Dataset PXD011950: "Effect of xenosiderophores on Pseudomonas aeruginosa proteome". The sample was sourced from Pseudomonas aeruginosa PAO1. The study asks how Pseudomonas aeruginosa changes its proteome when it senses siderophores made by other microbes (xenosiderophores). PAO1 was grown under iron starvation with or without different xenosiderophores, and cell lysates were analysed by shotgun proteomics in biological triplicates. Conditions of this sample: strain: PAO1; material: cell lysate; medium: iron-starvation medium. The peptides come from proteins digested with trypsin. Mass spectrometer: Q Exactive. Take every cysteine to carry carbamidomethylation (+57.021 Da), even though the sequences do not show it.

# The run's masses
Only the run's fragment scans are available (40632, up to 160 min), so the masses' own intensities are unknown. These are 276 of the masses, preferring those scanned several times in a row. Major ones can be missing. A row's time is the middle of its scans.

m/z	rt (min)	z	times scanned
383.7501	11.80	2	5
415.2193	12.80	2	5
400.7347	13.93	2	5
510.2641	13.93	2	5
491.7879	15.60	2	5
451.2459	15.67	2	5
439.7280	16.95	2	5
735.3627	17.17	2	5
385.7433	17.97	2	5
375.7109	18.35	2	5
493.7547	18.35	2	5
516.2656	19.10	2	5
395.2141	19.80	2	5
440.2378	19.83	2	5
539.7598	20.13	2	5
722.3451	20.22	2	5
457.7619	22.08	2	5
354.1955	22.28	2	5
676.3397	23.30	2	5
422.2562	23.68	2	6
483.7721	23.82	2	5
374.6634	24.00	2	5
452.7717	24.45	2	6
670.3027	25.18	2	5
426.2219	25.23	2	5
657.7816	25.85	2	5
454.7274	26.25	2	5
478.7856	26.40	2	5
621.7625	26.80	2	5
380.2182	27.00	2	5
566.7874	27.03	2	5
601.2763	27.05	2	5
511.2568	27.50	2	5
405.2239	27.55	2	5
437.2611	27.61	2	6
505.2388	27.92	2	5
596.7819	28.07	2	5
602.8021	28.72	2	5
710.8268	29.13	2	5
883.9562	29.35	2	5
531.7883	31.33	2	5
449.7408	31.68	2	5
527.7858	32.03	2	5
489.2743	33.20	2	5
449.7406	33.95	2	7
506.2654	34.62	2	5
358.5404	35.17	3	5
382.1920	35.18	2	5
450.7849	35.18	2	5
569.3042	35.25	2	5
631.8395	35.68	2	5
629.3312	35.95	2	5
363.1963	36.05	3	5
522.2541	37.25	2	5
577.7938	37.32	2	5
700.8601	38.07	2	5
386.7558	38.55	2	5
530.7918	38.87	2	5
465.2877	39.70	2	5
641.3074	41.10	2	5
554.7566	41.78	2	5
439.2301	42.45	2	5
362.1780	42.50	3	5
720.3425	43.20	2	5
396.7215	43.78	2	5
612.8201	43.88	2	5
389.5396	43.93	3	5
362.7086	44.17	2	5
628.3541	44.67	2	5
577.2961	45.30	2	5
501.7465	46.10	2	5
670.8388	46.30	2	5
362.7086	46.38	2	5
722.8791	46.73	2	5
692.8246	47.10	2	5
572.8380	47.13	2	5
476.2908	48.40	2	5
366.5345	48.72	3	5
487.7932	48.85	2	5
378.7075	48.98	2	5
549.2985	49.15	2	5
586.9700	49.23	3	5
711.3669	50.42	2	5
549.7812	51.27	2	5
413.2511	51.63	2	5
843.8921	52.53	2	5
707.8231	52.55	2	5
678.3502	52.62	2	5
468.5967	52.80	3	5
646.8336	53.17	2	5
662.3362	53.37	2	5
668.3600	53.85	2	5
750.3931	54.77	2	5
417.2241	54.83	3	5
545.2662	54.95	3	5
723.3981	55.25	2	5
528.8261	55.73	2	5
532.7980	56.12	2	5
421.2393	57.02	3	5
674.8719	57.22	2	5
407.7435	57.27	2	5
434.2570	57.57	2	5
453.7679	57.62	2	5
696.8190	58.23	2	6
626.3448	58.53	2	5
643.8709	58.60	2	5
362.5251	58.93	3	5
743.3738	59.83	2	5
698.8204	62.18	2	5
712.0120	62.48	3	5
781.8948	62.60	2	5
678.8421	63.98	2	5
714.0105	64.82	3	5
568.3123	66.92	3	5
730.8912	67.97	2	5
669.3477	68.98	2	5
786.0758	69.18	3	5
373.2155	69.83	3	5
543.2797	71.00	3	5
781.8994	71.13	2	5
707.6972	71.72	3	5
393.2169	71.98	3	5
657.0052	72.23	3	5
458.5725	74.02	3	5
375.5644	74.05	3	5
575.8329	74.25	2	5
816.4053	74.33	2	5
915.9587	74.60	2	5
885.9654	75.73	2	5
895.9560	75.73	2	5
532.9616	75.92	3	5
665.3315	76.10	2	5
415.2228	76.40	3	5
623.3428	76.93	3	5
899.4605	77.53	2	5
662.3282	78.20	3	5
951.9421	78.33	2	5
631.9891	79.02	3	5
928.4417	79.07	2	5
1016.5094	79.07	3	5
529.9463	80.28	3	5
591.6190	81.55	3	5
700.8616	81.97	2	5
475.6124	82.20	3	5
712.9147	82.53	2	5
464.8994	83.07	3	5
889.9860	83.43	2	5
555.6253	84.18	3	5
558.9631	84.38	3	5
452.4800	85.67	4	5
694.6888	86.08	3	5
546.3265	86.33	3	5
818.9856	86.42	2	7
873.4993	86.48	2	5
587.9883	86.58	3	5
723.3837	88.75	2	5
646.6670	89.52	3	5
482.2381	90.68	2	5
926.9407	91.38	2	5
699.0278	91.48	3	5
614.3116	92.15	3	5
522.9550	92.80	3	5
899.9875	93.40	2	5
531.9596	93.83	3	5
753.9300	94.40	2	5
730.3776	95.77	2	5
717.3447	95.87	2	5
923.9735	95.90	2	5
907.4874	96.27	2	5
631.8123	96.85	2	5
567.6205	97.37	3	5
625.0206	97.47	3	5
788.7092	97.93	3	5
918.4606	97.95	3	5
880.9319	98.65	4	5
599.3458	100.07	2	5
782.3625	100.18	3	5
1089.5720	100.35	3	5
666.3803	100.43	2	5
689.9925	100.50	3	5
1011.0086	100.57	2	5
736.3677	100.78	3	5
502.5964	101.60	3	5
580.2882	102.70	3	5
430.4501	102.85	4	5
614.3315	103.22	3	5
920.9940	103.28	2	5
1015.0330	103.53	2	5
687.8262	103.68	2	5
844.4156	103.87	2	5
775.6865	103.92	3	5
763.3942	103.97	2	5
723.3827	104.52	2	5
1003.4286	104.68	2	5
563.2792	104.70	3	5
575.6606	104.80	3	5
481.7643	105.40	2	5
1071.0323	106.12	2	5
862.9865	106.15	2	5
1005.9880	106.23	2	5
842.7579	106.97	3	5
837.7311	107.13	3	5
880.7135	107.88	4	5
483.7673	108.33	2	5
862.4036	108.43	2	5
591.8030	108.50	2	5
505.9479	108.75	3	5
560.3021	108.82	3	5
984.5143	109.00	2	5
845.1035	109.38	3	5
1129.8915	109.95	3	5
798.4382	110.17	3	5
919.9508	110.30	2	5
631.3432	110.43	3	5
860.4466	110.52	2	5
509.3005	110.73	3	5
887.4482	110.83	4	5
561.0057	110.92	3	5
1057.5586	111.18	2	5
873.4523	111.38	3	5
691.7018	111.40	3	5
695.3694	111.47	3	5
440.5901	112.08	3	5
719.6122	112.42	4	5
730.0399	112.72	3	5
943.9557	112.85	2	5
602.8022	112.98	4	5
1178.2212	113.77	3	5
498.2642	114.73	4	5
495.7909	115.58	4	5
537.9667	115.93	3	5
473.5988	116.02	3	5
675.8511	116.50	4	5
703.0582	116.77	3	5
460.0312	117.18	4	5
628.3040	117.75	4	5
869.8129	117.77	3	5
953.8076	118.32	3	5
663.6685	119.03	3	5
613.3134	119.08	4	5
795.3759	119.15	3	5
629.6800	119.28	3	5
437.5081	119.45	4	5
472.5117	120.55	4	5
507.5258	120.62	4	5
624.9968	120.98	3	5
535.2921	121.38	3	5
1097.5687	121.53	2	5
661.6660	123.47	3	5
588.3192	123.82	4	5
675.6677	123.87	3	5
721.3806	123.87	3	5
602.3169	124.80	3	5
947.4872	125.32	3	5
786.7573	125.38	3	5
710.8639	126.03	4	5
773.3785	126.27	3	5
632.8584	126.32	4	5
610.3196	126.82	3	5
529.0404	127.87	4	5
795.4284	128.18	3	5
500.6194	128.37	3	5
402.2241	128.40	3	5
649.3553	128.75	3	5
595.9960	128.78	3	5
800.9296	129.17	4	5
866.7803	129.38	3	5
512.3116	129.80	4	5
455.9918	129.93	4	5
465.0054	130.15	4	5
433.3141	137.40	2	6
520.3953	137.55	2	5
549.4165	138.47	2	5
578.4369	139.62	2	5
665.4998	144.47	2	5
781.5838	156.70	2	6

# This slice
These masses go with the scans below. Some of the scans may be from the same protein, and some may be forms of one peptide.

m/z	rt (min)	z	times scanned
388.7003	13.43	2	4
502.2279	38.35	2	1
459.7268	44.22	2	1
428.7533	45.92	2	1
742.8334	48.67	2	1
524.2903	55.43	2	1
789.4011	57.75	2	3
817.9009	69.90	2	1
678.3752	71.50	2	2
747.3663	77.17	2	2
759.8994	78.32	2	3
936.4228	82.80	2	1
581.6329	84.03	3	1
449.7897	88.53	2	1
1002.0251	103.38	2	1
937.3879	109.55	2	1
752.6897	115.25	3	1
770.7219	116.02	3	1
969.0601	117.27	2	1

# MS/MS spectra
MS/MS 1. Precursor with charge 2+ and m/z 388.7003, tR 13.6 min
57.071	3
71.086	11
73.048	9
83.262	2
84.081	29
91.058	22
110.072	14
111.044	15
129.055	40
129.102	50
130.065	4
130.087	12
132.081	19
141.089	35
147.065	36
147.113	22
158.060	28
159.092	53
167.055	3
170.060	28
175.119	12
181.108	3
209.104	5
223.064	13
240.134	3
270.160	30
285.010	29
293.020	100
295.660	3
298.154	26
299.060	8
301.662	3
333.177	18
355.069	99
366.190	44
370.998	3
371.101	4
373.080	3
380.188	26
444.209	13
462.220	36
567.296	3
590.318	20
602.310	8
Proposed peptides: none found

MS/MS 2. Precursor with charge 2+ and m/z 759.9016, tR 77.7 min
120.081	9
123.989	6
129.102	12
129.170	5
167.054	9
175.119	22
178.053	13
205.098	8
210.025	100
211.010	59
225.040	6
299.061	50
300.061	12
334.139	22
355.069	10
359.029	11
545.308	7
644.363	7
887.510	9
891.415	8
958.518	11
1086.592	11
Proposed peptides:
* FGEVQADKVVEAAR | confident, 99%
From: Alkaline protease secretion ATP-binding protein AprD (aprD, Q03024)
Assignments:
* 175.119 = y1
* 545.308 = y5
* 644.363 = y6
* 887.510 = y8
* 958.518 = y9
* 1086.592 = y10
* 205.098 = b2
* 334.139 = b3
* 120.081 = Imm-F

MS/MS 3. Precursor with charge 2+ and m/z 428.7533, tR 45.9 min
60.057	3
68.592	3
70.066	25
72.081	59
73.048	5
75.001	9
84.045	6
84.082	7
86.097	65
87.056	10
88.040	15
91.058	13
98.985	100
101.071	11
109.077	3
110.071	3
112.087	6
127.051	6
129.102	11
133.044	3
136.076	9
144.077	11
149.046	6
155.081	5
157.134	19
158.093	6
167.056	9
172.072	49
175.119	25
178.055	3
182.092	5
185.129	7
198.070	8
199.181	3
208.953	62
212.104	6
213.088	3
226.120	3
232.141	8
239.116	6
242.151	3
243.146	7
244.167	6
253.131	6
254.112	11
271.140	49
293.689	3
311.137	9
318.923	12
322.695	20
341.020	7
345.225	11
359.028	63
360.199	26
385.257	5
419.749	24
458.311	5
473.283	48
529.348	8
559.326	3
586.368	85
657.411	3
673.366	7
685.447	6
Proposed peptides:
* NGVILQGR | confident, 99%
From: Uncharacterized protein (GUL26_19870, A0A6B1YBC6)
Assignments:
* 175.119 = y1
* 232.141 = y2
* 360.199 = y3
* 473.283 = y4
* 586.368 = y5
* 293.689 = y5^2+
* 172.072 = b2
* 271.140 = b3
* 158.093 = y1-NH3
* 253.131 = b3-H2O
* 254.112 = b3-NH3
* 87.056 = a1
* 144.077 = a2
* 243.146 = a3
* 419.749 = prec-H2O^2+
* 242.151 = int LQ
* 72.081 = Imm-V
* 84.045 = Imm-Q-NH3
* 86.097 = Imm-L/I
* 101.071 = Imm-Q
* 112.087 = Imm-R-NH3

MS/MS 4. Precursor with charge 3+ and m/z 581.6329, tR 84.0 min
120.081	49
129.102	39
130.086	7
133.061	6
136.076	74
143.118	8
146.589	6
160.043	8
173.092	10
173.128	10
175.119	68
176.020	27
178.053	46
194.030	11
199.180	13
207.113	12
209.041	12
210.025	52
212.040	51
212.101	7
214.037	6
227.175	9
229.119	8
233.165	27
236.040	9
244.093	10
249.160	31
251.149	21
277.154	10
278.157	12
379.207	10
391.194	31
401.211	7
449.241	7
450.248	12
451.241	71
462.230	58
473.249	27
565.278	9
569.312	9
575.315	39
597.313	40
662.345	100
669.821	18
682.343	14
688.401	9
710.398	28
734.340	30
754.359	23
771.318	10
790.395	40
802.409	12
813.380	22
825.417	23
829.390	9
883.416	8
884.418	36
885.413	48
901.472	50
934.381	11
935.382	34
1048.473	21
Proposed peptides:
* LHQAFLDQQSLASER | confident, 99%
From: Alkaline protease secretion ATP-binding protein AprD (aprD, Q03024)
Assignments:
* 175.119 = y1
* 391.194 = y3
* 462.230 = y4
* 575.315 = y5
* 662.345 = y6
* 790.395 = y7
* 251.149 = b2
* 379.207 = b3
* 450.248 = b4
* 597.313 = b5
* 710.398 = b6
* 825.417 = b7
* 565.278 = y10-NH3^2+
* 120.081 = Imm-F

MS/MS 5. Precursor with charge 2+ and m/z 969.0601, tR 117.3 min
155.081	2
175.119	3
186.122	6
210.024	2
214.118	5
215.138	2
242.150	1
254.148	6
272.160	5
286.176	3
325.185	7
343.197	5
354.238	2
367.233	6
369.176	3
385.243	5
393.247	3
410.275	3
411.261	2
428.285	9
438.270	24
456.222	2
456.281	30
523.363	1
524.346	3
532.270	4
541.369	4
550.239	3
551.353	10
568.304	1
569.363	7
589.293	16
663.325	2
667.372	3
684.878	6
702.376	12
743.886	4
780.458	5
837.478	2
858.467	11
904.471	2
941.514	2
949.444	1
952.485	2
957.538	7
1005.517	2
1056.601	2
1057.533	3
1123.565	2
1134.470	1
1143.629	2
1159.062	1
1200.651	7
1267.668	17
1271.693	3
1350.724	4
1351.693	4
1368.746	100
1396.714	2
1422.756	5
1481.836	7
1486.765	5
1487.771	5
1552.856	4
Proposed peptides:
* GLTLAIPAGSVVGVIGPSGSGK | confident, 99%
From: Alkaline protease secretion ATP-binding protein AprD (aprD, Q03024)
Assignments:
* 532.270 = y6
* 589.293 = y7
* 702.376 = y8
* 858.467 = y10
* 957.538 = y11
* 1056.601 = y12
* 1143.629 = y13
* 1200.651 = y14
* 1271.693 = y15
* 1368.746 = y16
* 684.878 = y16^2+
* 1481.836 = y17
* 1552.856 = y18
* 272.160 = b3
* 385.243 = b4
* 456.281 = b5
* 569.363 = b6
* 186.122 = y2-H2O
* 1350.724 = y16-H2O
* 254.148 = b3-H2O
* 367.233 = b4-H2O
* 438.270 = b5-H2O
* 551.353 = b6-H2O
* 428.285 = a5
* 541.369 = a6
* 155.081 = int GP
* 215.138 = int LT
* 286.176 = int TLA
* 343.197 = int GSVV

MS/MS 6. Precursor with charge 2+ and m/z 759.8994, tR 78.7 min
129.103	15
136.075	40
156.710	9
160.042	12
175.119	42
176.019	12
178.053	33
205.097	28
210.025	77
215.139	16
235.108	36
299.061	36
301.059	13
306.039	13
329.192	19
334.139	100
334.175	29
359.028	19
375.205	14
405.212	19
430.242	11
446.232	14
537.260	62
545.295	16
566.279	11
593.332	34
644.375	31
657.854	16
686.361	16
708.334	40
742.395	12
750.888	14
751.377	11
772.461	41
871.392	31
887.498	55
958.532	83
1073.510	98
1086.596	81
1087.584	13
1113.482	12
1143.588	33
Same precursor as scan 2. Recurring here: scan 2's b2, b3, y1, y5, y6, y8, y9 and y10.
Proposed peptides:
* FGEVQADKVVEAAR | confident, 99%
From: Alkaline protease secretion ATP-binding protein AprD (aprD, Q03024)
Assignments:
* 175.119 = y1
* 446.232 = y4
* 545.295 = y5
* 644.375 = y6
* 772.461 = y7
* 887.498 = y8
* 958.532 = y9
* 1086.596 = y10
* 593.332 = y11^2+
* 657.854 = y12^2+
* 686.361 = y13^2+
* 205.097 = b2
* 334.139 = b3
* 750.888 = prec-H2O^2+
* 751.377 = prec-NH3^2+

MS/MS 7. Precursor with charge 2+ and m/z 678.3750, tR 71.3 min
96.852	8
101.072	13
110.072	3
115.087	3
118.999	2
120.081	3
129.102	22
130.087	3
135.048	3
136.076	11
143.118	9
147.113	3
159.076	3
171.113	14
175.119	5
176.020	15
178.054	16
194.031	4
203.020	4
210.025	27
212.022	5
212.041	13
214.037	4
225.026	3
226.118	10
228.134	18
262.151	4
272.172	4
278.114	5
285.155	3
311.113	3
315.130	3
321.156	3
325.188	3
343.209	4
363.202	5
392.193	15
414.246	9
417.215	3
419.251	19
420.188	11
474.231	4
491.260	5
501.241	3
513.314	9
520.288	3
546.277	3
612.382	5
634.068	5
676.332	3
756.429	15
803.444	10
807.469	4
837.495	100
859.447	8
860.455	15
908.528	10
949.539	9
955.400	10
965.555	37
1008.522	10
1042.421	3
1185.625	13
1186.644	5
Proposed peptides:
* VAGYGAPQVVAAPR | confident, 99%
From: Alkaline protease secretion ATP-binding protein AprD (aprD, Q03024)
Assignments:
* 175.119 = y1
* 272.172 = y2
* 343.209 = y3
* 414.246 = y4
* 513.314 = y5
* 612.382 = y6
* 837.495 = y8
* 419.251 = y8^2+
* 908.528 = y9
* 965.555 = y10
* 171.113 = b2
* 228.134 = b3
* 501.241 = b6-H2O
* 143.118 = a2
* 226.118 = int PQ
* 278.114 = int GYG
* 325.188 = int PQV
* 101.072 = Imm-Q
* 136.076 = Imm-Y

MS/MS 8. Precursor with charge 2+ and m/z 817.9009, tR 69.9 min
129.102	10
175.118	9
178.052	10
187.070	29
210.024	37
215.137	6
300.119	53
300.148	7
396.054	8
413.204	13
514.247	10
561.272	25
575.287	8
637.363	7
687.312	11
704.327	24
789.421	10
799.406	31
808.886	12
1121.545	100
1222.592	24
Proposed peptides: unassigned

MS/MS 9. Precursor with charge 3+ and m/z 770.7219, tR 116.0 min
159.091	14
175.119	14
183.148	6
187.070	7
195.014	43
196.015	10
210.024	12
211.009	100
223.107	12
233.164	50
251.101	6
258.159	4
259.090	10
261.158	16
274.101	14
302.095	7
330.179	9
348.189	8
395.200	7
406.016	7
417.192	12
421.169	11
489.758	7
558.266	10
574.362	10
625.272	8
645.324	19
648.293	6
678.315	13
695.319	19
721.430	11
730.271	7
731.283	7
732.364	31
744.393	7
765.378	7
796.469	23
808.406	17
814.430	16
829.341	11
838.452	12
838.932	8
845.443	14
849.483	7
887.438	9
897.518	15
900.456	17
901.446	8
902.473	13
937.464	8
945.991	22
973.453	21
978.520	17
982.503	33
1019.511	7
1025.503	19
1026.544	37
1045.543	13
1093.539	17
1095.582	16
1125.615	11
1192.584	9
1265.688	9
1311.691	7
Proposed peptides:
* FISYGN(+0.98)GASFGIIHISPGTSQR | probable, 95%
From: Uncharacterized protein (GUL26_19870, A0A6B1YBC6)
Assignments:
* 175.119 = y1
* 645.324 = y6
* 732.364 = y7
* 845.443 = y8
* 982.503 = y9
* 1095.582 = y10
* 1265.688 = y12
* 814.430 = y16^2+
* 900.456 = y18^2+
* 1025.503 = y20^2+
* 261.158 = b2
* 348.189 = b3
* 330.179 = b3-H2O
* 901.446 = b18-H2O^2+
* 233.164 = a2

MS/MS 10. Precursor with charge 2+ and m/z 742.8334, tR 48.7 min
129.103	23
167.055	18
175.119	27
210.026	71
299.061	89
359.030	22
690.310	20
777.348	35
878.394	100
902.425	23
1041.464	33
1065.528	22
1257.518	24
Proposed peptides:
* LNTDYTSANQDSR | confident, 99%
From: N-acetylmuramoyl-L-alanine amidase (ampDh2, Q9HT86)
Assignments:
* 175.119 = y1
* 690.310 = y6
* 777.348 = y7
* 878.394 = y8
* 1041.464 = y9
* 1257.518 = y11

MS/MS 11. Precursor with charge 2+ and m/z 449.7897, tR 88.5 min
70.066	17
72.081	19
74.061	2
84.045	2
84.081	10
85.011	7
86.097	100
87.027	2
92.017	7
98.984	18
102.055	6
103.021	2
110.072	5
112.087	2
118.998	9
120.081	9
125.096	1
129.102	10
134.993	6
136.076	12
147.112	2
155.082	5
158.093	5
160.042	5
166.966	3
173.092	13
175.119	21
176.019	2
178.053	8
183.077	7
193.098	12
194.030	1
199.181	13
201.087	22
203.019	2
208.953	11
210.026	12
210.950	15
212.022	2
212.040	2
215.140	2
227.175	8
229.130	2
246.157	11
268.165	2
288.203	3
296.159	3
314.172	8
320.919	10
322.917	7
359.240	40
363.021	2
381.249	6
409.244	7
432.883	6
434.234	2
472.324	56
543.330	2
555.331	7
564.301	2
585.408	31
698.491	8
Proposed peptides:
* EALLIIAR | confident, 99%
From: Uncharacterized protein (GUL26_19870, A0A6B1YBC6)
Assignments:
* 175.119 = y1
* 246.157 = y2
* 359.240 = y3
* 472.324 = y4
* 585.408 = y5
* 698.491 = y6
* 201.087 = b2
* 314.172 = b3
* 158.093 = y1-NH3
* 229.130 = y2-NH3
* 183.077 = b2-H2O
* 296.159 = b3-H2O
* 409.244 = b4-H2O
* 102.055 = a1
* 173.092 = a2
* 199.181 = int LL-CO
* 227.175 = int LL
* 84.045 = Imm-E-H2O
* 86.097 = Imm-L/I
* 112.087 = Imm-R-NH3

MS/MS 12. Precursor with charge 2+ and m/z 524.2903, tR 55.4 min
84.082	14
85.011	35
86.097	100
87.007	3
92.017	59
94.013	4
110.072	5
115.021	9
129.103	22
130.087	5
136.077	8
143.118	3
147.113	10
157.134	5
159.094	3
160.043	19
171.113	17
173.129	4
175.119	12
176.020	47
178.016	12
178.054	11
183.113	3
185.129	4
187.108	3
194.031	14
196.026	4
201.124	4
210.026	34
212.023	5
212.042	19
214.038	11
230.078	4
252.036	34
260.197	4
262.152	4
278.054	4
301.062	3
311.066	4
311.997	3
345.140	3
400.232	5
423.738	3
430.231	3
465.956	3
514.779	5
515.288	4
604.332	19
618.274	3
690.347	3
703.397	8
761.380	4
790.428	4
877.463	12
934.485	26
Proposed peptides:
* LGSSVTNEIK | confident, 99%
From: Alkaline protease secretion ATP-binding protein AprD (aprD, Q03024)
Assignments:
* 147.113 = y1
* 260.197 = y2
* 604.332 = y5
* 703.397 = y6
* 790.428 = y7
* 877.463 = y8
* 934.485 = y9
* 171.113 = b2
* 129.103 = y1-H2O
* 130.087 = y1-NH3
* 430.231 = y8-H2O^2+
* 143.118 = a2
* 515.288 = prec-H2O^2+
* 345.140 = int TNE
* 84.082 = Imm-K-NH3
* 86.097 = Imm-L/I

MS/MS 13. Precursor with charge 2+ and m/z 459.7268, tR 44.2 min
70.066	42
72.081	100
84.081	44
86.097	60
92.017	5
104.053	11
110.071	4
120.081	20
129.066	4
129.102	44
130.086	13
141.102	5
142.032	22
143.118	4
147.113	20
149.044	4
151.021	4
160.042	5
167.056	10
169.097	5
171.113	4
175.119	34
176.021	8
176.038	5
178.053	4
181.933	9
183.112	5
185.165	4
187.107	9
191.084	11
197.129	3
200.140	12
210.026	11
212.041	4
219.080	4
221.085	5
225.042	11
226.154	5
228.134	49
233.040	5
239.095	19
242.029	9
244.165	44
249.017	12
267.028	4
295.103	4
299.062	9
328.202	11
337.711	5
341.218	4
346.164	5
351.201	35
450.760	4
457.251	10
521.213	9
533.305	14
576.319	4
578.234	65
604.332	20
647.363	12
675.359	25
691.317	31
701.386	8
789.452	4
Proposed peptides:
* AGVLGCADR | confident, 98%
From: Alkaline protease secretion ATP-binding protein AprD (aprD, Q03024)
Assignments:
* 175.119 = y1
* 521.213 = y4
* 578.234 = y5
* 691.317 = y6
* 346.164 = y6^2+
* 129.066 = b2
* 228.134 = b3
* 341.218 = b4
* 200.140 = a3
* 72.081 = Imm-V
* 86.097 = Imm-L/I

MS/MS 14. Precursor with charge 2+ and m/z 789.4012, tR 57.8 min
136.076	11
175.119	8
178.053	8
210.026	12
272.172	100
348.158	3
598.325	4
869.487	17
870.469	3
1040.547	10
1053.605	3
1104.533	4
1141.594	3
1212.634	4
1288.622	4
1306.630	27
Proposed peptides:
* TTYATGNPLGSKDPR | probable, 90%
From: Uncharacterized protein (GUL26_19870, A0A6B1YBC6)
Assignments:
* 175.119 = y1
* 272.172 = y2
* 869.487 = y8
* 1040.547 = y10
* 1141.594 = y11
* 1212.634 = y12
* 1306.630 = b13
* 348.158 = b3-H2O
* 1288.622 = b13-H2O
* 136.076 = Imm-Y

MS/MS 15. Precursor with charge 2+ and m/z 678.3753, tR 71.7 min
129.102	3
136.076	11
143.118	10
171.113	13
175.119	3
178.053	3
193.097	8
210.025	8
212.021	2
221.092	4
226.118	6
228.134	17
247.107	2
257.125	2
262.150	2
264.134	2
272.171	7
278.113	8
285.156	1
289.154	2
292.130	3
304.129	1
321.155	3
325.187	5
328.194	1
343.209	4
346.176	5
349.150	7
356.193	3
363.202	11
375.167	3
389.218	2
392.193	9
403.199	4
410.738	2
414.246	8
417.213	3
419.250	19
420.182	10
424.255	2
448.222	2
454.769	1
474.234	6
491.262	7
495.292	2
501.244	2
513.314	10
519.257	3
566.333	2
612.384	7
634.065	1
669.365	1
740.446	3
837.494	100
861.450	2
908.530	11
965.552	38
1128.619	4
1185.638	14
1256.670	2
Same precursor as scan 7 and at about the same time. Shared peaks include scan 7's y3, y4, y5, y6, y8, y8^2+, y9 and y10.
Proposed peptides:
* VAGYGAPQVVAAPR | confident, 99%
From: Alkaline protease secretion ATP-binding protein AprD (aprD, Q03024)
Assignments:
* 175.119 = y1
* 272.171 = y2
* 343.209 = y3
* 414.246 = y4
* 513.314 = y5
* 612.384 = y6
* 740.446 = y7
* 837.494 = y8
* 419.250 = y8^2+
* 908.530 = y9
* 454.769 = y9^2+
* 965.552 = y10
* 1128.619 = y11
* 1185.638 = y12
* 1256.670 = y13
* 171.113 = b2
* 228.134 = b3
* 448.222 = b5
* 519.257 = b6
* 410.738 = y8-NH3^2+
* 501.244 = b6-H2O
* 143.118 = a2
* 491.262 = a6
* 669.365 = prec-H2O^2+
* 193.097 = int GY-CO
* 221.092 = int GY
* 226.118 = int PQ
* 278.113 = int GYG
* 292.130 = int AGY
* 325.187 = int PQV
* 349.150 = int AGYG
* 424.255 = int PQVV
* 495.292 = int PQVVA
* 566.333 = int PQVVAA
* 136.076 = Imm-Y

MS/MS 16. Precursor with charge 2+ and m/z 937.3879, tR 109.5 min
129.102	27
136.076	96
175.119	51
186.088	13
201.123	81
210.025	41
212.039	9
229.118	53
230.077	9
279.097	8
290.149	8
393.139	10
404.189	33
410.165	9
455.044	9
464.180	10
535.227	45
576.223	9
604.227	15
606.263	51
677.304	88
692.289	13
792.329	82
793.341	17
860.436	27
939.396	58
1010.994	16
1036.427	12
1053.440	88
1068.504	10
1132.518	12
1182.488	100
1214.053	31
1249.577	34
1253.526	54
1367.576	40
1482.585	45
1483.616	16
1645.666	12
Proposed peptides:
* DLYDNAENFDAAMNDR | confident, 99%
From: Uncharacterized protein (GUL26_19870, A0A6B1YBC6)
Assignments:
* 175.119 = y1
* 290.149 = y2
* 404.189 = y3
* 535.227 = y4
* 606.263 = y5
* 677.304 = y6
* 792.329 = y7
* 939.396 = y8
* 1053.440 = y9
* 1182.488 = y10
* 1253.526 = y11
* 1367.576 = y12
* 1482.585 = y13
* 1645.666 = y14
* 229.118 = b2
* 692.289 = b6
* 1036.427 = y9-NH3
* 604.227 = b5-NH3
* 201.123 = a2
* 186.088 = int NA
* 230.077 = int DN
* 279.097 = int YD
* 393.139 = int YDN
* 464.180 = int YDNA
* 136.076 = Imm-Y

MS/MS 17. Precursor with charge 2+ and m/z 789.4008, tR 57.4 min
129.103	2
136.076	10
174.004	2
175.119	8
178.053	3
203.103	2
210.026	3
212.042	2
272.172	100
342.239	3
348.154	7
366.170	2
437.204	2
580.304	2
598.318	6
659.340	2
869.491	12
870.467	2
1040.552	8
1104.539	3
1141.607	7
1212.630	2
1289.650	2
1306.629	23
The same precursor as scan 14 and at about the same time. Recurring here: that scan's b13, y1, y2, y8, y10, y11 and y12.
Proposed peptides:
* TTYATGNPLGSKDPR | confident, 99%
From: Uncharacterized protein (GUL26_19870, A0A6B1YBC6)
Assignments:
* 175.119 = y1
* 272.172 = y2
* 869.491 = y8
* 1040.552 = y10
* 1141.607 = y11
* 1212.630 = y12
* 203.103 = b2
* 366.170 = b3
* 437.204 = b4
* 1306.629 = b13
* 348.154 = b3-H2O
* 598.318 = int PLGSKD
* 136.076 = Imm-Y

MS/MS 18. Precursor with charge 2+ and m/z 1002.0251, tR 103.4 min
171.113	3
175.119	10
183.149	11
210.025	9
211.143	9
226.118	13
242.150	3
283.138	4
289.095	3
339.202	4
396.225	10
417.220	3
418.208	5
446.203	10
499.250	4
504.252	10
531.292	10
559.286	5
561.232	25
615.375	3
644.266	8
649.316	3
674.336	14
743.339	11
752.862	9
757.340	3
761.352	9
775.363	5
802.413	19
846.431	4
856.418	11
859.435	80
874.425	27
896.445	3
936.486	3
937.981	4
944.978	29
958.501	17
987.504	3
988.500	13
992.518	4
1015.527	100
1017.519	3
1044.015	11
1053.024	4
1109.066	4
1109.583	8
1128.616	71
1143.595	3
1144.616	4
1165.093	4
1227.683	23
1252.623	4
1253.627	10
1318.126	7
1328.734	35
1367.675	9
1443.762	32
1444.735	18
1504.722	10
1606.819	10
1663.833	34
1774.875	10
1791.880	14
Proposed peptides:
* LPQGYDTVLGVGGAGLSGGQR isolated at M+1 | confident, 99%
From: Alkaline protease secretion ATP-binding protein AprD (aprD, Q03024)
Assignments:
* 175.119 = y1
* 417.220 = y4
* 504.252 = y5
* 802.413 = y9
* 859.435 = y10
* 958.501 = y11
* 1015.527 = y12
* 1128.616 = y13
* 1227.683 = y14
* 1328.734 = y15
* 1443.762 = y16
* 1606.819 = y17
* 1663.833 = y18
* 1791.880 = y19
* 896.445 = y19^2+
* 944.978 = y20^2+
* 211.143 = b2
* 339.202 = b3
* 396.225 = b4
* 559.286 = b5
* 775.363 = b7
* 874.425 = b8
* 987.504 = b9
* 1143.595 = b11
* 1774.875 = y19-NH3
* 757.340 = b7-H2O
* 856.418 = b8-H2O
* 1367.675 = b15-H2O
* 183.149 = a2
* 531.292 = a5
* 846.431 = a8
* 992.518 = prec-H2O^2+
* 171.113 = int LG
* 226.118 = int PQ
* 242.150 = int AGL
* 283.138 = int PQG
* 446.203 = int PQGY
* 561.232 = int PQGYD
* 988.500 = b9 isotope

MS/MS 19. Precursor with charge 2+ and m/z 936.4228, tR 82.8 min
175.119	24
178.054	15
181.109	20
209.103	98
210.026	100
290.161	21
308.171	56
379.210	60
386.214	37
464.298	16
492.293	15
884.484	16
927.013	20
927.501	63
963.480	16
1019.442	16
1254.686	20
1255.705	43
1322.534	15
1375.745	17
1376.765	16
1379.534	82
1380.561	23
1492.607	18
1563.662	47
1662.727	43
Proposed peptides:
* HAVALGGMDDVCCVPNR isolated at M+1 | confident, 99%
From: a variant or close relative of Uncharacterized protein (GUL26_19870, A0A6B1YBC6)
Assignments:
* 175.119 = y1
* 386.214 = y3
* 1019.442 = y8
* 1322.534 = y11
* 1379.534 = y12
* 1492.607 = y13
* 1563.662 = y14
* 1662.727 = y15
* 209.103 = b2
* 308.171 = b3
* 379.210 = b4
* 492.293 = b5
* 290.161 = b3-H2O
* 181.109 = a2
* 464.298 = a5

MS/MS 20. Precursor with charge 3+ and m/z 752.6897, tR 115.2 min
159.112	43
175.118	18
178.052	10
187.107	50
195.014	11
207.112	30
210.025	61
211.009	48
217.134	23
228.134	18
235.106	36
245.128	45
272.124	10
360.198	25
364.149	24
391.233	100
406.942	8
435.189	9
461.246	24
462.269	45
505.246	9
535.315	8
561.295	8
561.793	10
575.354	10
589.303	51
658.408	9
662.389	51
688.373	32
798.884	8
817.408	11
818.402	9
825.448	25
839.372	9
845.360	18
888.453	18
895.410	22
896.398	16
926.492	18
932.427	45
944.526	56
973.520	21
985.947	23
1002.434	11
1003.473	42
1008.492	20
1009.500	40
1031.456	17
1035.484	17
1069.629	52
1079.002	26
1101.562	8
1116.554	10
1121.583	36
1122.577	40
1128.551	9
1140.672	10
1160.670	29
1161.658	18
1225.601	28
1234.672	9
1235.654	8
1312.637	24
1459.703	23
Proposed peptides:
* VSVDQMHFSPSDTYSIAPFK | confident, 99%
From: Uncharacterized protein (GUL26_19870, A0A6B1YBC6)
Assignments:
* 391.233 = y3
* 462.269 = y4
* 575.354 = y5
* 662.389 = y6
* 825.448 = y7
* 926.492 = y8
* 1128.551 = y10
* 1225.601 = y11
* 1312.637 = y12
* 1459.703 = y13
* 798.884 = y14^2+
* 985.947 = y17^2+
* 1035.484 = y18^2+
* 1079.002 = y19^2+
* 187.107 = b2
* 1031.456 = b9
* 159.112 = a2
* 272.124 = int SPS

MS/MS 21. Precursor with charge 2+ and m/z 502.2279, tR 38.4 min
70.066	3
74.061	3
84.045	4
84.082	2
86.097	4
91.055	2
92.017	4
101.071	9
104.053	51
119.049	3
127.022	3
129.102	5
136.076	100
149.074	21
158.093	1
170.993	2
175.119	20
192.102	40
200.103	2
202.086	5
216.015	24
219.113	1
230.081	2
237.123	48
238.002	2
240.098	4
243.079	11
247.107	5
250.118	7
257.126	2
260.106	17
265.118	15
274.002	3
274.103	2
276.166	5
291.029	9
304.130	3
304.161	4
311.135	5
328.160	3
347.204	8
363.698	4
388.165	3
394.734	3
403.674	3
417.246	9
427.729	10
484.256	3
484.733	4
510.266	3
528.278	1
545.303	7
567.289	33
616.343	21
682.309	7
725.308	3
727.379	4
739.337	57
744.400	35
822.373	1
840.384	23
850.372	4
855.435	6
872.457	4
Proposed peptides:
* YTGDGYATR | confident, 99%
From: Uncharacterized protein (GUL26_19870, A0A6B1YBC6)
Assignments:
* 175.119 = y1
* 276.166 = y2
* 347.204 = y3
* 510.266 = y4
* 567.289 = y5
* 682.309 = y6
* 739.337 = y7
* 840.384 = y8
* 265.118 = b2
* 158.093 = y1-NH3
* 822.373 = y8-H2O
* 247.107 = b2-H2O
* 304.130 = b3-H2O
* 237.123 = a2
* 274.103 = int TGD
* 74.061 = Imm-T
* 136.076 = Imm-Y
Further peaks fit a co-eluting peptide: MQQAQLER (2+), giving b2 260.106, y2 304.161, b3 388.165, y3 417.246, y4 545.303, y5 616.343, y6 744.400, y7 872.457

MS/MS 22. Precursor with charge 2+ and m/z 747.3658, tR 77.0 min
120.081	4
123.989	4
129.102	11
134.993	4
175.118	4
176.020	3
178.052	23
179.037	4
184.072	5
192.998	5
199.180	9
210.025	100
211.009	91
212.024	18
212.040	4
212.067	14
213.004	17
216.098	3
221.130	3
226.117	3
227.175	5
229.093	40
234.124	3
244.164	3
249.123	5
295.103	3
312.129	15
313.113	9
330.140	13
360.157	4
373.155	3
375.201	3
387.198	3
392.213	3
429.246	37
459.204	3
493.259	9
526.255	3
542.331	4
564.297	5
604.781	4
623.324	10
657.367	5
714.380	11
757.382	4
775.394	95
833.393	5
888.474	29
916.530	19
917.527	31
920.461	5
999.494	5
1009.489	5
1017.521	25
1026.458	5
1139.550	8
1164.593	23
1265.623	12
Proposed peptides:
* NNTFELPNATGSTK | confident, 99%
From: Uncharacterized protein (GUL26_19870, A0A6B1YBC6)
Assignments:
* 392.213 = y4
* 493.259 = y5
* 564.297 = y6
* 775.394 = y8
* 888.474 = y9
* 1017.521 = y10
* 1164.593 = y11
* 1265.623 = y12
* 229.093 = b2
* 330.140 = b3
* 129.102 = y1-H2O
* 757.382 = y8-H2O
* 999.494 = y10-H2O
* 212.067 = b2-NH3
* 312.129 = b3-H2O
* 313.113 = b3-NH3
* 459.204 = b4-H2O
* 120.081 = Imm-F

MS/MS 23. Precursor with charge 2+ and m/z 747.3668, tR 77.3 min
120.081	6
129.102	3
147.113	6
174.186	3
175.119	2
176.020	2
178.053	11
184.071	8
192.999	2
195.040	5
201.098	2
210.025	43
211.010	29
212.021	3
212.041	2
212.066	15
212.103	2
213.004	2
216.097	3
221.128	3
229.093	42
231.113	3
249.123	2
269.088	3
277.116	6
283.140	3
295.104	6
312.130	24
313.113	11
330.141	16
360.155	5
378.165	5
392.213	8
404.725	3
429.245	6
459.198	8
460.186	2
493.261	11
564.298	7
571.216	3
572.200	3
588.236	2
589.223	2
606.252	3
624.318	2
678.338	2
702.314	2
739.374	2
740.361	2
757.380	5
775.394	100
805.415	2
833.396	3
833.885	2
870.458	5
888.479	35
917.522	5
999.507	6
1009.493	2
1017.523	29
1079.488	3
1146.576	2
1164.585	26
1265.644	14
Same precursor as scan 22 and at about the same time. Recurring here: scan 22's y4, y5, y6, y8, y9, y10, y11 and y12.
Proposed peptides:
* NNTFELPNATGSTK | confident, 99%
From: Uncharacterized protein (GUL26_19870, A0A6B1YBC6)
Assignments:
* 147.113 = y1
* 392.213 = y4
* 493.261 = y5
* 564.298 = y6
* 678.338 = y7
* 775.394 = y8
* 888.479 = y9
* 1017.523 = y10
* 1164.585 = y11
* 1265.644 = y12
* 229.093 = b2
* 330.141 = b3
* 606.252 = b5
* 129.102 = y1-H2O
* 757.380 = y8-H2O
* 999.507 = y10-H2O
* 1146.576 = y11-H2O
* 624.318 = y12-H2O^2+
* 212.066 = b2-NH3
* 312.130 = b3-H2O
* 313.113 = b3-NH3
* 459.198 = b4-H2O
* 460.186 = b4-NH3
* 588.236 = b5-H2O
* 589.223 = b5-NH3
* 702.314 = b6-NH3
* 201.098 = a2
* 212.103 = int PN
* 216.097 = int NT
* 221.128 = int TF-CO
* 231.113 = int TF-H2O
* 249.123 = int TF
* 277.116 = int FE
* 283.140 = int PNA
* 360.155 = int TFE-H2O
* 378.165 = int TFE
* 120.081 = Imm-F

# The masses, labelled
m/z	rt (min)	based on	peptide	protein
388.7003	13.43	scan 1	unlabelled	-
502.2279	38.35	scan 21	YTGDGYATR	Uncharacterized protein (A0A6B1YBC6)
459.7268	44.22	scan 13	AGVLGCADR	aprD
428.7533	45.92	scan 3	NGVILQGR	Uncharacterized protein (A0A6B1YBC6)
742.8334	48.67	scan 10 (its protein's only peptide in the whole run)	LNTDYTSANQDSR	ampDh2 (rests on one peptide)
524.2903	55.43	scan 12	LGSSVTNEIK	aprD
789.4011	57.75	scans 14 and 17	TTYATGNPLGSKDPR	Uncharacterized protein (A0A6B1YBC6)
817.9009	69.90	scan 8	unlabelled	-
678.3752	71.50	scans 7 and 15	VAGYGAPQVVAAPR	aprD
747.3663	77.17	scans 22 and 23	NNTFELPNATGSTK	Uncharacterized protein (A0A6B1YBC6)
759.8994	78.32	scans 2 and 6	FGEVQADKVVEAAR	aprD
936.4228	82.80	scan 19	HAVALGGMDDVCCVPNR isolated at M+1	a variant or close relative of Uncharacterized protein (A0A6B1YBC6)
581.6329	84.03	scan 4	LHQAFLDQQSLASER	aprD
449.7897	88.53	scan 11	EALLIIAR	Uncharacterized protein (A0A6B1YBC6)
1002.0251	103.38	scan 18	LPQGYDTVLGVGGAGLSGGQR isolated at M+1	aprD
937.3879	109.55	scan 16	DLYDNAENFDAAMNDR	Uncharacterized protein (A0A6B1YBC6)
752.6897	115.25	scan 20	VSVDQMHFSPSDTYSIAPFK	Uncharacterized protein (A0A6B1YBC6)
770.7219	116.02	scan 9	FISYGN(+0.98)GASFGIIHISPGTSQR	Uncharacterized protein (A0A6B1YBC6)
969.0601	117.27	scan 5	GLTLAIPAGSVVGVIGPSGSGK	aprD

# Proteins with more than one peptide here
- Scans 2, 4, 5, 6, 7, 12, 13, 15 and 18: 7 peptides of Alkaline protease secretion ATP-binding protein AprD (aprD, Q03024). These scans cover residues 4-13, 224-238, 351-372, 430-443, 454-474, 528-536 and 575-588 of its 593 residues.
- Scans 3, 9, 11, 14, 16, 17, 19, 20, 21, 22 and 23: 9 peptides of Uncharacterized protein (GUL26_19870, A0A6B1YBC6) or of its close relatives.